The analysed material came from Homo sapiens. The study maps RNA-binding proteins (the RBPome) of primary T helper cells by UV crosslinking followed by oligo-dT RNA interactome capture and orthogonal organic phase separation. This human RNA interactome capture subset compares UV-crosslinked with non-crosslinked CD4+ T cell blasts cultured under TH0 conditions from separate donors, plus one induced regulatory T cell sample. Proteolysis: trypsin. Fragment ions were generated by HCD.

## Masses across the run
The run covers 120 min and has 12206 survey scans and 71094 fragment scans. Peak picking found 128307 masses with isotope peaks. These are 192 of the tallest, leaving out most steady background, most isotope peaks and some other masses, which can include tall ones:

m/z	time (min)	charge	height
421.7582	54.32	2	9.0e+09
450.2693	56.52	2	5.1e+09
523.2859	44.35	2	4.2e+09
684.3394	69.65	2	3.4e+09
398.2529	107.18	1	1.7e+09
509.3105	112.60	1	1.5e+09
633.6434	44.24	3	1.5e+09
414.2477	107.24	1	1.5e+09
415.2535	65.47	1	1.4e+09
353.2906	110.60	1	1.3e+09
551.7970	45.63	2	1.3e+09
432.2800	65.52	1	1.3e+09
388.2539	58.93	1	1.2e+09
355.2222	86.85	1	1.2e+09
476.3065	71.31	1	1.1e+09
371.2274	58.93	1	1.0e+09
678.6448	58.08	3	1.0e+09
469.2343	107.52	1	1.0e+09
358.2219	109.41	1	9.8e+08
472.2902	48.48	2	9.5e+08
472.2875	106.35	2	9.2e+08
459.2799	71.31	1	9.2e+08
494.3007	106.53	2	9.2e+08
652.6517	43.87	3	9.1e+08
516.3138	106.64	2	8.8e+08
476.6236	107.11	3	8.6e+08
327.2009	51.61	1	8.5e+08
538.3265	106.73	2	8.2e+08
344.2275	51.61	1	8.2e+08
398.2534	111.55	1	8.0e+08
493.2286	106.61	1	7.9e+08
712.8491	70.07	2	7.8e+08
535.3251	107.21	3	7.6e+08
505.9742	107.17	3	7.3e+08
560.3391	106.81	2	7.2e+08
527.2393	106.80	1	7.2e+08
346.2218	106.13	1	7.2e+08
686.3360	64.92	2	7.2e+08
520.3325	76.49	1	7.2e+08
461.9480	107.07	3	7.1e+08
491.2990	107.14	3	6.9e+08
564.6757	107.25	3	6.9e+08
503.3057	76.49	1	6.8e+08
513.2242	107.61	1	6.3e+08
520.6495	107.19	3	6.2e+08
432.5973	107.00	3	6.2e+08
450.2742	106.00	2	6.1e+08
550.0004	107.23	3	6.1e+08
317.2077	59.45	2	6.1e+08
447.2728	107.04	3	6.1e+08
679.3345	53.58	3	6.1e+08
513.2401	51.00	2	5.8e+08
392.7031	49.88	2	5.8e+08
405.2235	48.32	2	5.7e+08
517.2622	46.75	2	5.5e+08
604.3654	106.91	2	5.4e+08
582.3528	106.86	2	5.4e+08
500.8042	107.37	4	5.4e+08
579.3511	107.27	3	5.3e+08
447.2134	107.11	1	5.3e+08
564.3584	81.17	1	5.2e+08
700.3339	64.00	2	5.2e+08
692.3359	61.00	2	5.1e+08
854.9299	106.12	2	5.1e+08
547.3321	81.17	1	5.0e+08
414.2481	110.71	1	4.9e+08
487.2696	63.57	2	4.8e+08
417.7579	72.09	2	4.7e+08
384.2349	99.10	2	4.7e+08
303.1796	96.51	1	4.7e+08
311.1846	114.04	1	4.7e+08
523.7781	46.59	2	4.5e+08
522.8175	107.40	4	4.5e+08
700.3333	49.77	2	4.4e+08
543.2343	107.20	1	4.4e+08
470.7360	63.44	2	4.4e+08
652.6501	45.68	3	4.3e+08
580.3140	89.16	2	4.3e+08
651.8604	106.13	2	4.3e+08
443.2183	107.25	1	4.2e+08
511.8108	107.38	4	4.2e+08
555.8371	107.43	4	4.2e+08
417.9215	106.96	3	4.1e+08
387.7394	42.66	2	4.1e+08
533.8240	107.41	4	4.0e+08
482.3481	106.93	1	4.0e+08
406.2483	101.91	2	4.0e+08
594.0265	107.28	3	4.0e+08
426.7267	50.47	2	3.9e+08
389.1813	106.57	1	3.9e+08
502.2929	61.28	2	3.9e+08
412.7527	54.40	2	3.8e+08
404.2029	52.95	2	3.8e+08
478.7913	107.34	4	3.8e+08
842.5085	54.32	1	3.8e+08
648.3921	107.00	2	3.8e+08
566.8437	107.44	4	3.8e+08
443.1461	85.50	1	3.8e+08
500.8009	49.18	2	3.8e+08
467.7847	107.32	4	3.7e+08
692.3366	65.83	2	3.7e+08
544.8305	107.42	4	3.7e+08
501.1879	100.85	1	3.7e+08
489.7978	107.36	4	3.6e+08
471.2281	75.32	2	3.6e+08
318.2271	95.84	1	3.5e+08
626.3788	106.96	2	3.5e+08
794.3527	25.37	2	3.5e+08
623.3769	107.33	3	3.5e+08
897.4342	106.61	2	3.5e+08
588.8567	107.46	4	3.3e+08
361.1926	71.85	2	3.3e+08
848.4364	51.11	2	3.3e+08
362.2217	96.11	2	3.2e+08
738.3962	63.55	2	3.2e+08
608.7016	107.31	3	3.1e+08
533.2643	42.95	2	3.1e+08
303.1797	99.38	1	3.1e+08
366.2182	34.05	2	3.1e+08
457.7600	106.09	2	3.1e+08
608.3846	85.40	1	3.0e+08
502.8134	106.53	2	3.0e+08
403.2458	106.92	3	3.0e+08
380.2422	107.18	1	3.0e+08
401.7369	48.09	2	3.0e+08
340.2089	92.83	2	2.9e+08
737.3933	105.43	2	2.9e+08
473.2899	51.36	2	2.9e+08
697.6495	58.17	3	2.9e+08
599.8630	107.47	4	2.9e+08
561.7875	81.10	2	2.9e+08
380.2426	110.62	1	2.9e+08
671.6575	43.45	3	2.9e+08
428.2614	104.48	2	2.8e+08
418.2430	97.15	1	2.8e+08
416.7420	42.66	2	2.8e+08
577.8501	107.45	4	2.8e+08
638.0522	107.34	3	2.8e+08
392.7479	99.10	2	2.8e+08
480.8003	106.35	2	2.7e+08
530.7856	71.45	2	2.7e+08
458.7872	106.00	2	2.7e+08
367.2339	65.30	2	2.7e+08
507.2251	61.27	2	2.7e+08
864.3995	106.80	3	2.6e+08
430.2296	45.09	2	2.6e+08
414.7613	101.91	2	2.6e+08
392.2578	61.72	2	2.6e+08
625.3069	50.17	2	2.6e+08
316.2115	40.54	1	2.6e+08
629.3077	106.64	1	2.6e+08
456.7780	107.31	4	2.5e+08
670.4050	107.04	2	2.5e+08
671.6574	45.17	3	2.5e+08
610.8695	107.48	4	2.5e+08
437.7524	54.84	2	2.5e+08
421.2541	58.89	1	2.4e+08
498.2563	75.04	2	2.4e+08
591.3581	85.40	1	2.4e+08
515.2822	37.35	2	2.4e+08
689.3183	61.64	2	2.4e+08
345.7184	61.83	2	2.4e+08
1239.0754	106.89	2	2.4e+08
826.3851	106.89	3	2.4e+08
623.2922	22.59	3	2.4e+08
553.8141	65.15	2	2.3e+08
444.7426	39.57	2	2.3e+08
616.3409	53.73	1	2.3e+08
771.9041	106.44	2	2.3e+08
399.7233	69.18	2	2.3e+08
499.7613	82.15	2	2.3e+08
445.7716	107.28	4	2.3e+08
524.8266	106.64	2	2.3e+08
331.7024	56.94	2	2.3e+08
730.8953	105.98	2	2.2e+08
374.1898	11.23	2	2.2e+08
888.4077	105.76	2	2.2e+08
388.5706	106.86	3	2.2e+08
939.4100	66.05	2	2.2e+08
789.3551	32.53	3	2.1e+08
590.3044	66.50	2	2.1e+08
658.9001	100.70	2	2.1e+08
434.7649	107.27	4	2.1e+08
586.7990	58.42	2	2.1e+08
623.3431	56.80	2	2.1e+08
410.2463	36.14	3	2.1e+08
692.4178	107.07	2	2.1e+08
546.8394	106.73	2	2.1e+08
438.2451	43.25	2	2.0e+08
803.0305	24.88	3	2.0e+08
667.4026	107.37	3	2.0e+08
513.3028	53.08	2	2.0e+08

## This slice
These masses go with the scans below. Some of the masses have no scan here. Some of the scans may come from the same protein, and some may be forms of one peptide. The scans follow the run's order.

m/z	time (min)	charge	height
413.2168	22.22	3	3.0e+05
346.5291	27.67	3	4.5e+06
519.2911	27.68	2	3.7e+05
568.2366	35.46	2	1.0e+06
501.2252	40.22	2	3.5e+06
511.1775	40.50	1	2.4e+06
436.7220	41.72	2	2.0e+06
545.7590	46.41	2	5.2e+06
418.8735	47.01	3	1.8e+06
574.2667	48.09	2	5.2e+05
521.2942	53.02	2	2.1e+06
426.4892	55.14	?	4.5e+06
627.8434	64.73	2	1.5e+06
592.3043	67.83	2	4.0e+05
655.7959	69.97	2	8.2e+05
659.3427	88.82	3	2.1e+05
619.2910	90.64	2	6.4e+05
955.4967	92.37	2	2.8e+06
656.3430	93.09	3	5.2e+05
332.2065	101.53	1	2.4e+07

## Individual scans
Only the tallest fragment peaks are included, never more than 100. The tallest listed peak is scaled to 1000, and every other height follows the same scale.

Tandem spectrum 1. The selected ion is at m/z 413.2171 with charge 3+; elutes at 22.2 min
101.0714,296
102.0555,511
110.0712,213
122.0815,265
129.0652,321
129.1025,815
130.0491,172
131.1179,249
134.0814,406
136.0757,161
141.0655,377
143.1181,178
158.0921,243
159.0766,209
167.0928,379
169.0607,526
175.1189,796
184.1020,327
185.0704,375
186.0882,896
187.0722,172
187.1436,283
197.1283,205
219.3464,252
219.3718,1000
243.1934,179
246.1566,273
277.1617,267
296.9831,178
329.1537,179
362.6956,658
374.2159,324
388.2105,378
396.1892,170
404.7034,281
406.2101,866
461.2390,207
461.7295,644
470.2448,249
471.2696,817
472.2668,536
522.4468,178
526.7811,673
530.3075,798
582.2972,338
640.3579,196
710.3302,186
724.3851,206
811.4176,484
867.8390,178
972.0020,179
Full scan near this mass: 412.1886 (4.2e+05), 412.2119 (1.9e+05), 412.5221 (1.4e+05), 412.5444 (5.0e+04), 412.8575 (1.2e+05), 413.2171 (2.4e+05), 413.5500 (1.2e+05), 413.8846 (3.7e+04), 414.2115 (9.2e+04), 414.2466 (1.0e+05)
Possible identities:
- GQLQSH(+57.02)GVQAR - moderate, 75%
- something else - very low, 25%
From: RNA-binding protein 10 (RBM10, P98175), if the peptide is right
Annotation: imm. Q 101.0714 | imm. H 110.0712 | a2 158.0921 | b2-NH3 169.0607 | y1 175.1189 | b2 186.0882 | y2 246.1566 | y6++ 362.6956 | y3 374.2159 | y7++ 406.2101 | y8-H2O++ 461.2390 | y8-NH3++ 461.7295 | y8++ 470.2448 | y9++ 526.7811 | y5 530.3075 | y10-NH3++ 582.2972 | y6 724.3851 | y7 811.4176

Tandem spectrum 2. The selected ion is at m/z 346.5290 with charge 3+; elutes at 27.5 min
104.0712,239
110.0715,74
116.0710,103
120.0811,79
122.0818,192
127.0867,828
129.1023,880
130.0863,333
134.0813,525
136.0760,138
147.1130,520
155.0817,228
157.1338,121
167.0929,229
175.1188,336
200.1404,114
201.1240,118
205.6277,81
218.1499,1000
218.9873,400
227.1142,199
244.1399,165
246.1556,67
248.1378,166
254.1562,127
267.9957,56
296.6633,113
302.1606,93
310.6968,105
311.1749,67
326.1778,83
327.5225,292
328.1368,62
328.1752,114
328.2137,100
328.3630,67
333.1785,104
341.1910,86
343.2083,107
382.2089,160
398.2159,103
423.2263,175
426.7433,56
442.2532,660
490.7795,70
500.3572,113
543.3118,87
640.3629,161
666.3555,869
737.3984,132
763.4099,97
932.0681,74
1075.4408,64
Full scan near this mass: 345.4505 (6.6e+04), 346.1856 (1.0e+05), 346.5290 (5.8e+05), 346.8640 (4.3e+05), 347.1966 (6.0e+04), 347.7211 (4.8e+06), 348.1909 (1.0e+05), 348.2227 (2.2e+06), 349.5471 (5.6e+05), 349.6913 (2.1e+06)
Possible identities:
- GPSRPPLDAK - very high, 99%
From: DNA dC->dU-editing enzyme APOBEC-3G (APOBEC3G, Q9HC16)
Annotation: a2 127.0867 | y1-H2O 129.1023 | y1-NH3 130.0863 | y1 147.1130 | b2 155.0817 | y3++ 167.0929 | y2-H2O 200.1404 | y2-NH3 201.1240 | y2 218.1499 | int(SR) 244.1399 | b5++ 248.1378 | b6++ 296.6633 | y9+++ 327.5225 | y3 333.1785 | int(PSR) 341.1910 | b4 398.2159 | int(PPLD) 423.2263 | y8++ 442.2532 | y9++ 490.7795 | y5 543.3118 | y6 640.3629

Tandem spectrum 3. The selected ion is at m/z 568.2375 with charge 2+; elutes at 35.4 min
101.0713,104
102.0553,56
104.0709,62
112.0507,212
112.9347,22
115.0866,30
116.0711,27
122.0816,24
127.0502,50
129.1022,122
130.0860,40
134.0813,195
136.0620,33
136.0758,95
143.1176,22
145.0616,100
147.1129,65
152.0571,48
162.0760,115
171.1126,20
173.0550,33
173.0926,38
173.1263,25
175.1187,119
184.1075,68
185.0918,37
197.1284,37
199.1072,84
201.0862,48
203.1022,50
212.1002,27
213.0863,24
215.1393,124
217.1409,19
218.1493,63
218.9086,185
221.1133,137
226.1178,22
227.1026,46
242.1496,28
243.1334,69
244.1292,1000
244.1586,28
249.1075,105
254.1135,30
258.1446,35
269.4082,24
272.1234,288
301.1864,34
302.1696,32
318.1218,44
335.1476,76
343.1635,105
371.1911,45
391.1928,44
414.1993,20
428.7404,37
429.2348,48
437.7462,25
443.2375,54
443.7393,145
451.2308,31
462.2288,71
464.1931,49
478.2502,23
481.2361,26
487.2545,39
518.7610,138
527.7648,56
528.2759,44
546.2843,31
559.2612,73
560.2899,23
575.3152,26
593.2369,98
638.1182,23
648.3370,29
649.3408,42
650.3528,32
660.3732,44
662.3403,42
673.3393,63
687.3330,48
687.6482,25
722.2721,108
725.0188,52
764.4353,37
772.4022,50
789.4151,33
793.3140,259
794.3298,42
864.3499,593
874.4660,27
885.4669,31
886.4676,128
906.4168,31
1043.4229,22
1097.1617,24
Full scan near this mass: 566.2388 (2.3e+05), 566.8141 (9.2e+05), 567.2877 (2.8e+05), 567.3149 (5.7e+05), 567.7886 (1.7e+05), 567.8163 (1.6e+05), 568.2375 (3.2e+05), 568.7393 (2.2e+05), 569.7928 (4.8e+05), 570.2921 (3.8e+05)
Possible identities:
- (+57.02)-DVAAEEEC(+57.02)R - low, 50%
- D(+57.02)VAAEEEC(+57.02)R - very low, 35%
The doubt is over which residue is modified.
From: Zinc finger CCCH domain-containing protein 7A (ZC3H7A, Q8IWR0)
Annotation (first sequence): imm. E 102.0553 | a1 145.0616 | b1 173.0550 | y1 175.1187 | int(VAA) 242.1496 | a2 244.1292 | b2-H2O 254.1135 | b2 272.1234 | y2-NH3 318.1218 | y2 335.1476 | b3 343.1635 | int(VAAE) 371.1911 | b4 414.1993 | y3 464.1931 | y4 593.2369 | y5 722.2721 | y6 793.3140 | y7 864.3499

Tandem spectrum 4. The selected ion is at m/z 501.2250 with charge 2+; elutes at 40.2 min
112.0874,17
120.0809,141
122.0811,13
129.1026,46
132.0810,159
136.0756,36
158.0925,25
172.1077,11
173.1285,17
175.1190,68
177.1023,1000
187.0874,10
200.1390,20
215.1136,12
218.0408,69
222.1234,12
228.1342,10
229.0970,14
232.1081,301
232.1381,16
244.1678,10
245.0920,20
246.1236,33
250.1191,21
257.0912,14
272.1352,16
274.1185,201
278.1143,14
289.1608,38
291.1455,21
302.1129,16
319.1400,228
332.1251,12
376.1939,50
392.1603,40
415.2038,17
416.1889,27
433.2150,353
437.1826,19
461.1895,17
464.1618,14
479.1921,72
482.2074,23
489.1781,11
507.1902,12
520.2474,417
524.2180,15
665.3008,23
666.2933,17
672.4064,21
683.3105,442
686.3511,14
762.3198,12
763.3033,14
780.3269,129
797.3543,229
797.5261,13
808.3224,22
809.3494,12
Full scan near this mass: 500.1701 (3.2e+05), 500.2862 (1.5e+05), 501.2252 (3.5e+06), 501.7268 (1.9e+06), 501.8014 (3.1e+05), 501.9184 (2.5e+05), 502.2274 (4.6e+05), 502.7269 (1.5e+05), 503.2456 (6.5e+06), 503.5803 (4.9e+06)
Possible identities:
- (+57.02)-FNYSGSGGR - high, 85%
- something else - very low, 15%
From: Interleukin enhancer-binding factor 3 (ILF3, Q12906)
Annotation: imm. R-NH3 112.0874 | imm. F 120.0809 | imm. Y 136.0756 | y1-NH3 158.0925 | y1 175.1190 | a1 177.1023 | y2-NH3 215.1136 | y2 232.1381 | int(NY-CO) 250.1191 | y3-NH3 272.1352 | int(NY) 278.1143 | y3 289.1608 | a2 291.1455 | b2-NH3 302.1129 | b2 319.1400 | y4 376.1939 | y5-H2O 415.2038 | y5-NH3 416.1889 | y5 433.2150 | b3 482.2074 | y6 520.2474 | y7-H2O 665.3008 | y7 683.3105 | y8-NH3 780.3269 | y8 797.3543

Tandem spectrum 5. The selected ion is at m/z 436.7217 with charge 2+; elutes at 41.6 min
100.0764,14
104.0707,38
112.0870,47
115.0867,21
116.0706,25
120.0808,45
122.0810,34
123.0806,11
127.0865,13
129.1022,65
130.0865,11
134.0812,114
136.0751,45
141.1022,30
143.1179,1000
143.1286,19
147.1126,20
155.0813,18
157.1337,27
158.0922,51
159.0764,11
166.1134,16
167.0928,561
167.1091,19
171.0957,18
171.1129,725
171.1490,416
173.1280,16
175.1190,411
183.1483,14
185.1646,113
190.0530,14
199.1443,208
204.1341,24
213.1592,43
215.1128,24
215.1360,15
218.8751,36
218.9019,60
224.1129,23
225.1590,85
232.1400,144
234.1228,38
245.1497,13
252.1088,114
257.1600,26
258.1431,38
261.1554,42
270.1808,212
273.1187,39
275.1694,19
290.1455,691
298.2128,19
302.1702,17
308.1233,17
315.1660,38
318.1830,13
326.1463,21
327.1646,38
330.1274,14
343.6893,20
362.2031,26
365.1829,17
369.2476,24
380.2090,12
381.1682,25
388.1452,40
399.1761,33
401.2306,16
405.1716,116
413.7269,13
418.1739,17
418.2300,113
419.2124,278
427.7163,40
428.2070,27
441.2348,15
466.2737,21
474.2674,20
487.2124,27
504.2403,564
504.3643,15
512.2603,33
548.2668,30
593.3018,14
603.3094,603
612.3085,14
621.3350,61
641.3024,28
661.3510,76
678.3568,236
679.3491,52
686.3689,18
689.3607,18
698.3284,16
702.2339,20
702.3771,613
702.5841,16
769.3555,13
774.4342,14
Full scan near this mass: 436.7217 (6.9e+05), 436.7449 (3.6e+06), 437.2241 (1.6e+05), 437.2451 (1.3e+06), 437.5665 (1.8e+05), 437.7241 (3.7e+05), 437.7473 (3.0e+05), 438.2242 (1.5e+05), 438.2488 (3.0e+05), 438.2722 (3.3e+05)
Possible identities:
- H(+57.02)GFLEGR - moderate, 75%
- (+57.02)-HGFLEGR - very low, 15%
The doubt is over which residue is modified.
From: DNA dC->dU-editing enzyme APOBEC-3G (APOBEC3G, Q9HC16)
Annotation (first sequence): imm. R-NH3 112.0870 | imm. F 120.0808 | y1-NH3 158.0922 | a1 167.0928 | y1 175.1190 | y2-NH3 215.1128 | a2 224.1129 | y2 232.1400 | b2 252.1088 | int(GFL) 318.1830 | b3-H2O 381.1682 | b3 399.1761 | precursor-H2O++ 427.7163 | precursor-NH3++ 428.2070 | y4 474.2674 | b4 512.2603 | y5 621.3350 | b5 641.3024 | y6 678.3568 | b6 698.3284

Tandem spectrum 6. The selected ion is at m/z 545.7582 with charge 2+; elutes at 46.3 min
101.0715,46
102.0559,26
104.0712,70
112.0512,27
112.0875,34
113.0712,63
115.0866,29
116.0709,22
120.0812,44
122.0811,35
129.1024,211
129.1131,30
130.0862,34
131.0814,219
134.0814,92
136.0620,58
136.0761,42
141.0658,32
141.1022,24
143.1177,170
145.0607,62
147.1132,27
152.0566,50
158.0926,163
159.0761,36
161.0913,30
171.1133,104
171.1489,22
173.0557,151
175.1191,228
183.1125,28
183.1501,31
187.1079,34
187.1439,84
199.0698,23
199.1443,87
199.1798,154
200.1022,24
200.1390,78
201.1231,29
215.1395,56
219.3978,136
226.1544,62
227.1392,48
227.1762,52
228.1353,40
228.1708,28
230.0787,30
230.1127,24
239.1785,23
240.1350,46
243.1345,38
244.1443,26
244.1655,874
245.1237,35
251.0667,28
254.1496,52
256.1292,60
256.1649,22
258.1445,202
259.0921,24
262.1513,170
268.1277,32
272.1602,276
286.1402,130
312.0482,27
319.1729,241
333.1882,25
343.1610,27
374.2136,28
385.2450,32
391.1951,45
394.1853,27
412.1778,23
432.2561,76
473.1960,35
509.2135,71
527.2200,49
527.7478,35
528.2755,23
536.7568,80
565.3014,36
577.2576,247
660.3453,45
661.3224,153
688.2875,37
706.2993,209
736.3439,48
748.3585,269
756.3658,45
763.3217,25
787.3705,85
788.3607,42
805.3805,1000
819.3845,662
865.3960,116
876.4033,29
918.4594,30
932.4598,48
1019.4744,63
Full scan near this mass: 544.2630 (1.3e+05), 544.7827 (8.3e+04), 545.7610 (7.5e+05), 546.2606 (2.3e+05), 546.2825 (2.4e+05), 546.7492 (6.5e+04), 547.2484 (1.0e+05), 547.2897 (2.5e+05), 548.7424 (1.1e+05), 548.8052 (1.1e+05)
Possible identities:
- DGLGSDNIGSR - very high, 99%
From: RNA-binding protein 10 (RBM10, P98175)
Annotation: imm. R-NH3 112.0875 | imm. R 129.1131 | a2 145.0607 | y1-NH3 158.0926 | b2 173.0557 | y1 175.1191 | int(GLG) 228.1353 | y2-NH3 245.1237 | a3 258.1445 | y2 262.1513 | b3-H2O 268.1277 | b3 286.1402 | y3 319.1729 | b4 343.1610 | y8-H2O++ 394.1853 | y4 432.2561 | precursor-H2O++ 536.7568 | y6 661.3224 | y7 748.3585 | y8-H2O 787.3705 | y8-NH3 788.3607 | y8 805.3805 | y9 918.4594

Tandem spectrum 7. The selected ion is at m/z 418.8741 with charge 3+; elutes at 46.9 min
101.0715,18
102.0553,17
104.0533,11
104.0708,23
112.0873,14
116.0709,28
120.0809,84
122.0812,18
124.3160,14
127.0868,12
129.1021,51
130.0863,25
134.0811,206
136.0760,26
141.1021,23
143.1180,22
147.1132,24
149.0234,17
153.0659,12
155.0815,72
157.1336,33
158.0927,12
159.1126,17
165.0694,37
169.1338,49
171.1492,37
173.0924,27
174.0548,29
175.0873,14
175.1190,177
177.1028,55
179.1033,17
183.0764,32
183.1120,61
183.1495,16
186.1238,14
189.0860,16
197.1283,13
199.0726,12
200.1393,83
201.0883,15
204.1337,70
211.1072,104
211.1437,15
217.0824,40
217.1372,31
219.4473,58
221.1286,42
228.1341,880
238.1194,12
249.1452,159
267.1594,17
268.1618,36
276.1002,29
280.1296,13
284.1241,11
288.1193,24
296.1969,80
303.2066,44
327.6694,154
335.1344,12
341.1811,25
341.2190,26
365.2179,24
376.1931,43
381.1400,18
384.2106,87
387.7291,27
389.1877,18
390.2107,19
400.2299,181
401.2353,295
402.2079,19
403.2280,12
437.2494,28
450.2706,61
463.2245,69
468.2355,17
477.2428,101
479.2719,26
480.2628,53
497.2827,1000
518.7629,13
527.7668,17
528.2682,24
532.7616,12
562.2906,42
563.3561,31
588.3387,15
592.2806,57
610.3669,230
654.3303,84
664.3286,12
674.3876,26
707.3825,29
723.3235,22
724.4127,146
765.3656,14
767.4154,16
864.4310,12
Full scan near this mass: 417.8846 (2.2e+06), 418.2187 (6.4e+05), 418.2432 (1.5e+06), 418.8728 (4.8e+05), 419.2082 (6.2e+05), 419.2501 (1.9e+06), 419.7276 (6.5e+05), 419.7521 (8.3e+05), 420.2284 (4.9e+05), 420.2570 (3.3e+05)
Possible identities:
- EATDAIGH(+57.02)LDR - low, 40%
- something else - low, 60%
From: Interleukin enhancer-binding factor 3 (ILF3, Q12906), if the peptide is right
Annotation: a1 102.0553 | imm. R-NH3 112.0873 | y1-NH3 158.0927 | a2 173.0924 | y1 175.1190 | b2-H2O 183.0764 | b2 201.0883 | b3-H2O 284.1241 | y5++ 327.6694 | y6++ 384.2106 | y3 403.2280 | y8-H2O++ 468.2355 | y8++ 477.2428 | y9-H2O++ 518.7629 | y9++ 527.7668 | y5 654.3303 | y6 767.4154

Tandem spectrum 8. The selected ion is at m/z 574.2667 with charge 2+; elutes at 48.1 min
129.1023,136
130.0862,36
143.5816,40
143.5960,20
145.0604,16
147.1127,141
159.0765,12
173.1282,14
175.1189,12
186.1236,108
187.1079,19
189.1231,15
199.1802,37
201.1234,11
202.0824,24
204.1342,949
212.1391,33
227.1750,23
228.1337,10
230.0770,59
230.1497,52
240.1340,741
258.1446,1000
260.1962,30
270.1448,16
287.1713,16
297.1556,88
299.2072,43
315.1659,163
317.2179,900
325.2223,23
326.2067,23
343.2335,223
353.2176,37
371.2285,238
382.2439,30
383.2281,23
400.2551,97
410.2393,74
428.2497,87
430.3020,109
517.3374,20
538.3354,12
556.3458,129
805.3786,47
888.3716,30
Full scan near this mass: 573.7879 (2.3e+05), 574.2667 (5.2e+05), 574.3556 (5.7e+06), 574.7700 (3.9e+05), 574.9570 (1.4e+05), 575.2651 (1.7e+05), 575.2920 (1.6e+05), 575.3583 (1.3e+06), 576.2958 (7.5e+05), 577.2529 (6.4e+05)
Possible identities: not identified

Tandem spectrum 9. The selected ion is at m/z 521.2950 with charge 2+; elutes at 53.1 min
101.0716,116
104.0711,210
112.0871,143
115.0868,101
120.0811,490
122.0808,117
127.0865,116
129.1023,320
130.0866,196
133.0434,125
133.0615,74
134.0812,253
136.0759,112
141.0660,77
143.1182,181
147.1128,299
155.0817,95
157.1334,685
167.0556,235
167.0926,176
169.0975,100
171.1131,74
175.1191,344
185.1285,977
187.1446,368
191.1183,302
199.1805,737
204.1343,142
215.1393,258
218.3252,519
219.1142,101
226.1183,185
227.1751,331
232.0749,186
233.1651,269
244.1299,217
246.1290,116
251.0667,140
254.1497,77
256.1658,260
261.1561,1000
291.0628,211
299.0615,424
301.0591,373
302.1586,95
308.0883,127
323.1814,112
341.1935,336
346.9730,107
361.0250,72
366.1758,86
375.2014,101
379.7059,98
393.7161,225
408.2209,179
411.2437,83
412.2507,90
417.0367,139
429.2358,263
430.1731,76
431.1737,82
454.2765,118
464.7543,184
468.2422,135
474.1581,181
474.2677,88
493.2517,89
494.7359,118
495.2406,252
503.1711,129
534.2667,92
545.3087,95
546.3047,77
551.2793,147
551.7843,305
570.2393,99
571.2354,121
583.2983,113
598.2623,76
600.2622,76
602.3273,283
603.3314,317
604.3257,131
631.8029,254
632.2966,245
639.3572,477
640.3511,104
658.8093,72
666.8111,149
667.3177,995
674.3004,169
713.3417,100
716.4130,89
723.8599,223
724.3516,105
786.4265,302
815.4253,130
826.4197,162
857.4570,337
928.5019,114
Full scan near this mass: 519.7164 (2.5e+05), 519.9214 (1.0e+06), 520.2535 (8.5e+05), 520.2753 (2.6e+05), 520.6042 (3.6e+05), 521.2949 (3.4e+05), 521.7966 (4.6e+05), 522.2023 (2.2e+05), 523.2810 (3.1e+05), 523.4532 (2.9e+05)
Possible identities:
- LAAFGQLH(+57.02)K - moderate, 75%
- something else - very low, 25%
From: Interleukin enhancer-binding factor 3 (ILF3, Q12906), if the peptide is right
Annotation: imm. Q 101.0716 | imm. F 120.0811 | y1-H2O 129.1023 | y1-NH3 130.0866 | y1 147.1128 | a2 157.1334 | b2 185.1285 | b3 256.1658 | y2-H2O 323.1814 | y2 341.1935 | y6++ 393.7161 | y7++ 429.2358 | y3 454.2765 | y8++ 464.7543 | int(GQLH(+57.02)) 493.2517 | y5 639.3572 | y6 786.4265 | y7 857.4570 | y8 928.5019

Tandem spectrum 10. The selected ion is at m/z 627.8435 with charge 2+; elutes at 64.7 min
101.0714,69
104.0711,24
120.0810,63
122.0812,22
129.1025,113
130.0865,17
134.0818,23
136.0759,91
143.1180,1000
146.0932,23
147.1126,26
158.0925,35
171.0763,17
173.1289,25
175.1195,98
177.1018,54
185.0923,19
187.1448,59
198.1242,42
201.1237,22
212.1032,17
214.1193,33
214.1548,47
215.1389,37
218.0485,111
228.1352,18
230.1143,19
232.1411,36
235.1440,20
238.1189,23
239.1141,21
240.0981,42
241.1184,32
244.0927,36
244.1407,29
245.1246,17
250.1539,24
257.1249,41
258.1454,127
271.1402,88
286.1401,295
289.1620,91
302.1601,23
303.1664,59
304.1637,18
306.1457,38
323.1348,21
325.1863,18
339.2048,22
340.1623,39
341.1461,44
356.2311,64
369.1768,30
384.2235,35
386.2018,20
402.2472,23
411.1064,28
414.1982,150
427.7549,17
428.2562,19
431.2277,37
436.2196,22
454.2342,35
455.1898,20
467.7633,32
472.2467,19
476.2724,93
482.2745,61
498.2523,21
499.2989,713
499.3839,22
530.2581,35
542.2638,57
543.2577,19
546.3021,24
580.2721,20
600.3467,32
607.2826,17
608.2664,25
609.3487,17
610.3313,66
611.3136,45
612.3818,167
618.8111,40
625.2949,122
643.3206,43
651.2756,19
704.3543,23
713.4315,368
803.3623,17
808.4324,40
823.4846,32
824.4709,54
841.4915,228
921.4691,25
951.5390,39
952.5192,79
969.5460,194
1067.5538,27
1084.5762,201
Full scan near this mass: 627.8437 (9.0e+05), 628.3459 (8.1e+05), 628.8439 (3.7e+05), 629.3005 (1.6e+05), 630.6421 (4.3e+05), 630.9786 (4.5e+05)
Possible identities:
- (+57.02)-LDQQTLPLGGR - high, 90%
From: RNA-binding protein 10 (RBM10, P98175)
Annotation: imm. Q 101.0714 | a1 143.1180 | y1-NH3 158.0925 | y1 175.1195 | int(TL-CO) 187.1448 | int(QT-H2O) 212.1032 | int(TL) 215.1389 | int(LGG) 228.1352 | int(QT) 230.1143 | y2 232.1411 | int(DQ) 244.0927 | y5++ 250.1539 | int(QQ) 257.1249 | a2 258.1454 | b2 286.1401 | y3 289.1620 | int(PLGG) 325.1863 | a3 386.2018 | y4 402.2472 | b3 414.1982 | y9-H2O++ 476.2724 | y5-NH3 482.2745 | y5 499.2989 | b4 542.2638 | y6 612.3818 | b5-H2O 625.2949 | y7 713.4315 | y8-H2O 823.4846 | y8-NH3 824.4709 | y8 841.4915 | y9-H2O 951.5390 | y9-NH3 952.5192 | y9 969.5460 | y10-NH3 1067.5538 | y10 1084.5762

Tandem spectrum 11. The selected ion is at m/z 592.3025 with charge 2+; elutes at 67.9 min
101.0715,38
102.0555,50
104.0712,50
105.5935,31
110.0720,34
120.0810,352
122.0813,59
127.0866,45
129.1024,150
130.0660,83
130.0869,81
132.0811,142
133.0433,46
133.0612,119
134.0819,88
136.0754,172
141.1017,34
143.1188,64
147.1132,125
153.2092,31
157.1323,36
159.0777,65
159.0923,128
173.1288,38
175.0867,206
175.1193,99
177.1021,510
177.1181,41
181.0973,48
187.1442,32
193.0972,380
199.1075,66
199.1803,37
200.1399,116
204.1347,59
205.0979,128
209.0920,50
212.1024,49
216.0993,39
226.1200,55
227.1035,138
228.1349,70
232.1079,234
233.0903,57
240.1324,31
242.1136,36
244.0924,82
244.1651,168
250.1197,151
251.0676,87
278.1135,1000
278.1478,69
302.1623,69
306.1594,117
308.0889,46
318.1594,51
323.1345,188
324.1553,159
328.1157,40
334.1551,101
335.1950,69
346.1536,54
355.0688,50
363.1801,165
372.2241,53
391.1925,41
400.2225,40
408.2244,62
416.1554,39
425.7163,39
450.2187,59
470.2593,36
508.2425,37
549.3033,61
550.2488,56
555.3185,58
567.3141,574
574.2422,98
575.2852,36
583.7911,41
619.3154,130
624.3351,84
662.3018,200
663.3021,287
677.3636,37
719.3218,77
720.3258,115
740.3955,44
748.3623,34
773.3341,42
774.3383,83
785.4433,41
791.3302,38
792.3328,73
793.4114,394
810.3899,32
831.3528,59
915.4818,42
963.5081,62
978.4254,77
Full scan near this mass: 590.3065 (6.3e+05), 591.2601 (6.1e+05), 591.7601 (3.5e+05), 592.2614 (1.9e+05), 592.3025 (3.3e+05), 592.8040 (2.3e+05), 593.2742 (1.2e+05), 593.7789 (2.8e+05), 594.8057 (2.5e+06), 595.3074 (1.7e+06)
Possible identities:
- (+57.02)-YGIPEPPEPK - moderate, 80%
- something else - very low, 20%
From: RNA-binding protein 10 (RBM10, P98175) (or a close relative), if the peptide is right
Annotation: imm. E 102.0555 | y1-H2O 129.1024 | y1-NH3 130.0869 | imm. Y 136.0754 | y1 147.1132 | a1 193.0972 | y2 244.1651 | a2 250.1197 | b2 278.1135 | int(PEP) 324.1553 | b3 391.1925 | y4 470.2593 | y5-H2O 549.3033 | int(PEPPE) 550.2488 | y5 567.3141 | precursor-NH3++ 583.7911 | y7 793.4114 | y9 963.5081

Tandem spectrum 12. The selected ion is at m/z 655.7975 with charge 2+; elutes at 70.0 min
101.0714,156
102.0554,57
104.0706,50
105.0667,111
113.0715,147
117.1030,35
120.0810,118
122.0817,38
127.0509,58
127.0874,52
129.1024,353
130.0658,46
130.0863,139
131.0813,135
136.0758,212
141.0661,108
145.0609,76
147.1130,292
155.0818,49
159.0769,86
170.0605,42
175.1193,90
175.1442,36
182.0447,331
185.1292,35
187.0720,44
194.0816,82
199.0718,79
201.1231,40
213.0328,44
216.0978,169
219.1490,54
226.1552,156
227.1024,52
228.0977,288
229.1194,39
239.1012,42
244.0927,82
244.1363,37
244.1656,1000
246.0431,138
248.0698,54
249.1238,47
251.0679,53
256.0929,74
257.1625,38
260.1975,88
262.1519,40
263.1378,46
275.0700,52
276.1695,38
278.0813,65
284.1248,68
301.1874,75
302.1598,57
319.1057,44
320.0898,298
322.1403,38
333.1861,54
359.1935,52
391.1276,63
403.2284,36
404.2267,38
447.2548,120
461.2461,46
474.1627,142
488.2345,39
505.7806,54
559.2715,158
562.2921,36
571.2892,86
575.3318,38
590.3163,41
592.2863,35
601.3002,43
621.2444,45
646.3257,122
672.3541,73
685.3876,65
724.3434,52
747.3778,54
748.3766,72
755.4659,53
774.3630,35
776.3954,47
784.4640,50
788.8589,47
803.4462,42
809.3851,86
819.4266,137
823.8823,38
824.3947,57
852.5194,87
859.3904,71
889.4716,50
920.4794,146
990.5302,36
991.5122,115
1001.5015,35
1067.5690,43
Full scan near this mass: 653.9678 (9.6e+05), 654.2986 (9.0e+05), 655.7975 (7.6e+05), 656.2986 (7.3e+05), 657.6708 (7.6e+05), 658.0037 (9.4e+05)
Possible identities:
- (+57.02)-DM(+15.99)ATFLAEDPK - moderate, 80%
- D(+57.02)M(+15.99)ATFLAEDPK - very low, 10%
The doubt is over which residue is modified.
From: DNA dC->dU-editing enzyme APOBEC-3G (APOBEC3G, Q9HC16)
Annotation (first sequence): imm. E 102.0554 | imm. F 120.0810 | y1-H2O 129.1024 | y1-NH3 130.0863 | a1 145.0609 | y1 147.1130 | y2-H2O 226.1552 | y2 244.1656 | b2-CH4SO 256.0929 | b2 320.0898 | y3 359.1935 | b3 391.1276 | b4-H2O 474.1627 | y4 488.2345 | y5 559.2715 | y6 672.3541 | y7 819.4266 | y8 920.4794 | y9 991.5122

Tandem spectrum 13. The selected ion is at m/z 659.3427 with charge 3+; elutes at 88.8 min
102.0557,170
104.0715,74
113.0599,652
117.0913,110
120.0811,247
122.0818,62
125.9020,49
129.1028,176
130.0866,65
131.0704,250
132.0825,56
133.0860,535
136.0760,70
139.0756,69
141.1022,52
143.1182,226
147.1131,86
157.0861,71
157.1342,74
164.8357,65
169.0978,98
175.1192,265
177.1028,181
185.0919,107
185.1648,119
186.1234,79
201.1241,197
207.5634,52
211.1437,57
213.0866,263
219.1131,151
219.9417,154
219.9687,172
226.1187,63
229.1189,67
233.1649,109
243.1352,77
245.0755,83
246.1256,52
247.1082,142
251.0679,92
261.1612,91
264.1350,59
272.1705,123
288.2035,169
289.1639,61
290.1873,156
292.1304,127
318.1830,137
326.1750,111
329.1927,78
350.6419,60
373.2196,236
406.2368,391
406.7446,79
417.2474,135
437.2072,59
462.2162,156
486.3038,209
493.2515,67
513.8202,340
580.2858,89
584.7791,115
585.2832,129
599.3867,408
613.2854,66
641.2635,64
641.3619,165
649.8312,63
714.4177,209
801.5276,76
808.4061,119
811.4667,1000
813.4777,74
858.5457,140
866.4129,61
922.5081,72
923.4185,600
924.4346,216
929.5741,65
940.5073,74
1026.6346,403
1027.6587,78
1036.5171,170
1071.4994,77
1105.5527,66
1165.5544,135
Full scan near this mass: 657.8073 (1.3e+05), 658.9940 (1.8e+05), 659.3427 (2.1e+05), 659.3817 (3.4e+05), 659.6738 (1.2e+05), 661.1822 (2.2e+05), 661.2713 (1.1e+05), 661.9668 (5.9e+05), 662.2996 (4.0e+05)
Possible identities:
- ALNH(+57.02)SVEDIEPDLLTPR - low, 55%
- (+57.02)-ALNHSVEDIEPDLLTPR - very low, 15%
- something else - very low, 30%
The doubt is over which residue is modified.
From: Zinc finger CCCH domain-containing protein 7A (ZC3H7A, Q8IWR0), if the peptide is right
Annotation (first sequence): imm. E 102.0557 | a2 157.1342 | y1 175.1192 | y2 272.1705 | y3 373.2196 | y7++ 406.2368 | b8++ 462.2162 | y4 486.3038 | b4 493.2515 | b5 580.2858 | y5 599.3867 | y6 714.4177 | b7 808.4061 | y7 811.4667 | y8-H2O 922.5081 | b8 923.4185 | y8 940.5073 | b9 1036.5171 | b10 1165.5544

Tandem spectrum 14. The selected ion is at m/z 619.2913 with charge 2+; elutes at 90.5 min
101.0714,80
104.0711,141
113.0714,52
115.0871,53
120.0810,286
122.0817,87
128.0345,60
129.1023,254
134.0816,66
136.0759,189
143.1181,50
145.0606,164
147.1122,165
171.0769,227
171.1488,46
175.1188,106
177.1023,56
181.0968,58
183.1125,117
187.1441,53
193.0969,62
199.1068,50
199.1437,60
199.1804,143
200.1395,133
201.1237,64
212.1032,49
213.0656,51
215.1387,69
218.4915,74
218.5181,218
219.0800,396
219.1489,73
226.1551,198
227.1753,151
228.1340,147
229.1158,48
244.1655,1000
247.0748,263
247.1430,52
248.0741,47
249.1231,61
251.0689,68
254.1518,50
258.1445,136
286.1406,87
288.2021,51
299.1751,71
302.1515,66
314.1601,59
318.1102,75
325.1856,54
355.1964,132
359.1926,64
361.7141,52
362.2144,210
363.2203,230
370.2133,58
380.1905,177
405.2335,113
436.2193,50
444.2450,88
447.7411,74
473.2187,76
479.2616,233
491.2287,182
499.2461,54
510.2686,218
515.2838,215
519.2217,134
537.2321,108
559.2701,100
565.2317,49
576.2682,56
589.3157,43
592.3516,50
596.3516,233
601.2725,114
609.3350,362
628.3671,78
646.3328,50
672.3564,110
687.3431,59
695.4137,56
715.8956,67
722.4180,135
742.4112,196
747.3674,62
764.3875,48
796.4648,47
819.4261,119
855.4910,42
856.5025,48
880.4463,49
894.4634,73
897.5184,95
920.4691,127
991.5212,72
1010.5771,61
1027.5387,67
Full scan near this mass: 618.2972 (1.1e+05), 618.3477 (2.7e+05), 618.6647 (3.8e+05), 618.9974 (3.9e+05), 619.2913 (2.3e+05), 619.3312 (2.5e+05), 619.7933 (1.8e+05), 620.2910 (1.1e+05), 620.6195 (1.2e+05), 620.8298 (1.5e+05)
Possible identities:
- DMATFLAEDPK - very high, 99%
From: DNA dC->dU-editing enzyme APOBEC-3G (APOBEC3G, Q9HC16)
Annotation: imm. F 120.0810 | y1-H2O 129.1023 | y1 147.1122 | a2 219.0800 | y2-H2O 226.1551 | y2 244.1655 | b2 247.0748 | b3 318.1102 | y3 359.1926 | y5 559.2701 | y6 672.3564 | y7 819.4261 | y8 920.4691 | y9 991.5212

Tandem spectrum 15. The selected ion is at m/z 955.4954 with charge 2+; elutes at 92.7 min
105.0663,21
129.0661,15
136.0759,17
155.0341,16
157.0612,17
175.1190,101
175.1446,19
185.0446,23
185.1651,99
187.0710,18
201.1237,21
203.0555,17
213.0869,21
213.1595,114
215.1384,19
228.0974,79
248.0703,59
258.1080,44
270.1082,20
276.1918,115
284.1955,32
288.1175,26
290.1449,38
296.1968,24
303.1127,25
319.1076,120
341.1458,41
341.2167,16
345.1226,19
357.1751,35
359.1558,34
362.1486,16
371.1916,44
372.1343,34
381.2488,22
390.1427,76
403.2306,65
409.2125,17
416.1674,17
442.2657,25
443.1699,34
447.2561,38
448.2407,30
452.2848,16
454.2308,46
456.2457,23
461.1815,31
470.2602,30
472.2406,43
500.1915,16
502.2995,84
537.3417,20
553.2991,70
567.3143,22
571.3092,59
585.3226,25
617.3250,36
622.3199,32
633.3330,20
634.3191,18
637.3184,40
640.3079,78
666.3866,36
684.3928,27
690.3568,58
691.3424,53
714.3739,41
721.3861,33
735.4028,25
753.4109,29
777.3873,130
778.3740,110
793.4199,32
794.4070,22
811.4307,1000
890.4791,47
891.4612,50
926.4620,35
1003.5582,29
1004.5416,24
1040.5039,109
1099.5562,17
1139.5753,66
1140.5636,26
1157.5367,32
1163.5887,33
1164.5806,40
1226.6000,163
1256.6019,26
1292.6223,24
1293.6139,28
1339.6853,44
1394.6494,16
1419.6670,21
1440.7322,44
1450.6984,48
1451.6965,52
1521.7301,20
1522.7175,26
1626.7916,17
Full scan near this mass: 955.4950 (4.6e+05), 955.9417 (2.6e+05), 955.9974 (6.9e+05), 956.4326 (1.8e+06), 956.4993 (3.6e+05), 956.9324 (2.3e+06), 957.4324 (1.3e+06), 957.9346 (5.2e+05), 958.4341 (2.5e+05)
Possible identities:
- VLAGETLSVNDPPDVLDR - very high, 99%
From: Interleukin enhancer-binding factor 3 (ILF3, Q12906)
Annotation: int(AG) 129.0661 | y1 175.1190 | a2 185.1651 | int(GE) 187.0710 | int(LS) 201.1237 | int(DP) 213.0869 | b2 213.1595 | int(TL) 215.1384 | int(AGE) 258.1080 | int(GET-H2O) 270.1082 | b3 284.1955 | int(GET) 288.1175 | y2 290.1449 | b4 341.2167 | int(AGET) 359.1558 | int(LAGE) 371.1916 | y3 403.2306 | a5 442.2657 | b5 470.2602 | y4 502.2995 | b6-H2O 553.2991 | b6 571.3092 | y5 617.3250 | int(PPDVLD) 637.3184 | b7-H2O 666.3866 | b7 684.3928 | y6 714.3739 | b8-H2O 753.4109 | y7-H2O 793.4199 | y7-NH3 794.4070 | y7 811.4307 | y8 926.4620 | y9 1040.5039 | b11 1099.5562 | y10 1139.5753 | y11 1226.6000 | y12 1339.6853 | y13 1440.7322 | y15 1626.7916

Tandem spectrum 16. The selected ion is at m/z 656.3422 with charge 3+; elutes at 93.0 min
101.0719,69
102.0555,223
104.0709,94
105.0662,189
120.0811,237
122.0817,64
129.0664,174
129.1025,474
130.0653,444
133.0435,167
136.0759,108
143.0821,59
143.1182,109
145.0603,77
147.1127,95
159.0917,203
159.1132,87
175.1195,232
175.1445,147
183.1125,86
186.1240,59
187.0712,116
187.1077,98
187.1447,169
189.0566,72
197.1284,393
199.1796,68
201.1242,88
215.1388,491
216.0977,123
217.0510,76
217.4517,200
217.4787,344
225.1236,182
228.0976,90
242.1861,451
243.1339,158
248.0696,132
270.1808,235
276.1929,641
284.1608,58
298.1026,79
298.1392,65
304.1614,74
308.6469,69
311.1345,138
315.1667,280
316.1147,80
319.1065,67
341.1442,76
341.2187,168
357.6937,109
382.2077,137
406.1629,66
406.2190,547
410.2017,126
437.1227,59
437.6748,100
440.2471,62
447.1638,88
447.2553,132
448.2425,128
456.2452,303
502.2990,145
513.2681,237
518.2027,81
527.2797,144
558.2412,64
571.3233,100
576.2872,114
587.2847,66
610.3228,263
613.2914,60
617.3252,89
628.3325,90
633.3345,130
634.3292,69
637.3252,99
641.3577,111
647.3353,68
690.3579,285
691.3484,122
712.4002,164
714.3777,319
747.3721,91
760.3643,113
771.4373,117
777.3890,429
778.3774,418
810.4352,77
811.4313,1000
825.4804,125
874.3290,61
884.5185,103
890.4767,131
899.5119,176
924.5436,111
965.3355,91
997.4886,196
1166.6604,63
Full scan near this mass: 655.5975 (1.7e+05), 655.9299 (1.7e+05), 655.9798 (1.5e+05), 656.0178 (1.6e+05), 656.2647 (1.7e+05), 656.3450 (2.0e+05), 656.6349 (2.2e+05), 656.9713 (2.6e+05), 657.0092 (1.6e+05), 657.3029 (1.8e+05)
Compared with scan 15, this peptide measures about 57.03 Da heavier. Shared peaks include that scan's y1, y4, y5, y6 and y7. Moved by the same mass: scan 15's b2 to 270.1808, b3 to 341.2187, b5 to 527.2797, b6 to 628.3325.
Possible identities:
- (+57.02)-VLAGETLSVNDPPDVLDR - moderate, 70%
- something else - very low, 30%
From: Interleukin enhancer-binding factor 3 (ILF3, Q12906), if the peptide is right
Annotation: imm. E 102.0555 | a1 129.1025 | y1 175.1195 | a2 242.1861 | b2 270.1808 | b3 341.2187 | y6++ 357.6937 | y7++ 406.2190 | y4 502.2990 | b5 527.2797 | b6-H2O 610.3228 | y5 617.3252 | b6 628.3325 | y6 714.3777 | b8-H2O 810.4352 | y7 811.4313

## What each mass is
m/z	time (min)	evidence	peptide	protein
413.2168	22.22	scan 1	GQLQSH(+57.02)GVQAR (uncertain)	RBM10, if the peptide is right
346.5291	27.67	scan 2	GPSRPPLDAK	APOBEC3G
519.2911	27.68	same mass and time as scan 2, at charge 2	GPSRPPLDAK	APOBEC3G
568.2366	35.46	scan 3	(+57.02)-DVAAEEEC(+57.02)R (site uncertain)	ZC3H7A
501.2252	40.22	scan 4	(+57.02)-FNYSGSGGR	ILF3
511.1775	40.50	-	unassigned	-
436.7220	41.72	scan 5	H(+57.02)GFLEGR (site uncertain)	APOBEC3G
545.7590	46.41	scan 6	DGLGSDNIGSR	RBM10
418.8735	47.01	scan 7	EATDAIGH(+57.02)LDR (only a guess)	ILF3, if the peptide is right
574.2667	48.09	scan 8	unassigned	-
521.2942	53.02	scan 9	LAAFGQLH(+57.02)K (uncertain)	ILF3, if the peptide is right
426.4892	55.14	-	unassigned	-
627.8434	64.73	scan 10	(+57.02)-LDQQTLPLGGR	RBM10
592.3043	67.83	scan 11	(+57.02)-YGIPEPPEPK (uncertain)	RBM10 (or a close relative), if the peptide is right
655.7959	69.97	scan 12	(+57.02)-DM(+15.99)ATFLAEDPK (site uncertain)	APOBEC3G
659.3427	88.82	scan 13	ALNH(+57.02)SVEDIEPDLLTPR (uncertain)	ZC3H7A, if the peptide is right
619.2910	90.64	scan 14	DMATFLAEDPK	APOBEC3G
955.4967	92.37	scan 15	VLAGETLSVNDPPDVLDR	ILF3
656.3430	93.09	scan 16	(+57.02)-VLAGETLSVNDPPDVLDR (uncertain)	ILF3, if the peptide is right
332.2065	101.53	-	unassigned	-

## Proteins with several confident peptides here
- Scans 2, 5, 12 and 14: 3 peptides of DNA dC->dU-editing enzyme APOBEC-3G (APOBEC3G, Q9HC16). These scans cover residues 43-52, 103-113 and 250-256 of its 384 residues.
- Scans 4 and 15: 2 peptides of Interleukin enhancer-binding factor 3 (ILF3, Q12906). These scans cover residues 183-200 and 807-815 of its 894 residues. Scans 7, 9 and 16 may belong here too.
- Scans 6 and 10: 2 peptides of RNA-binding protein 10 (RBM10, P98175). These scans cover residues 253-263 and 854-864 of its 930 residues. Scans 1 and 11 may belong here too.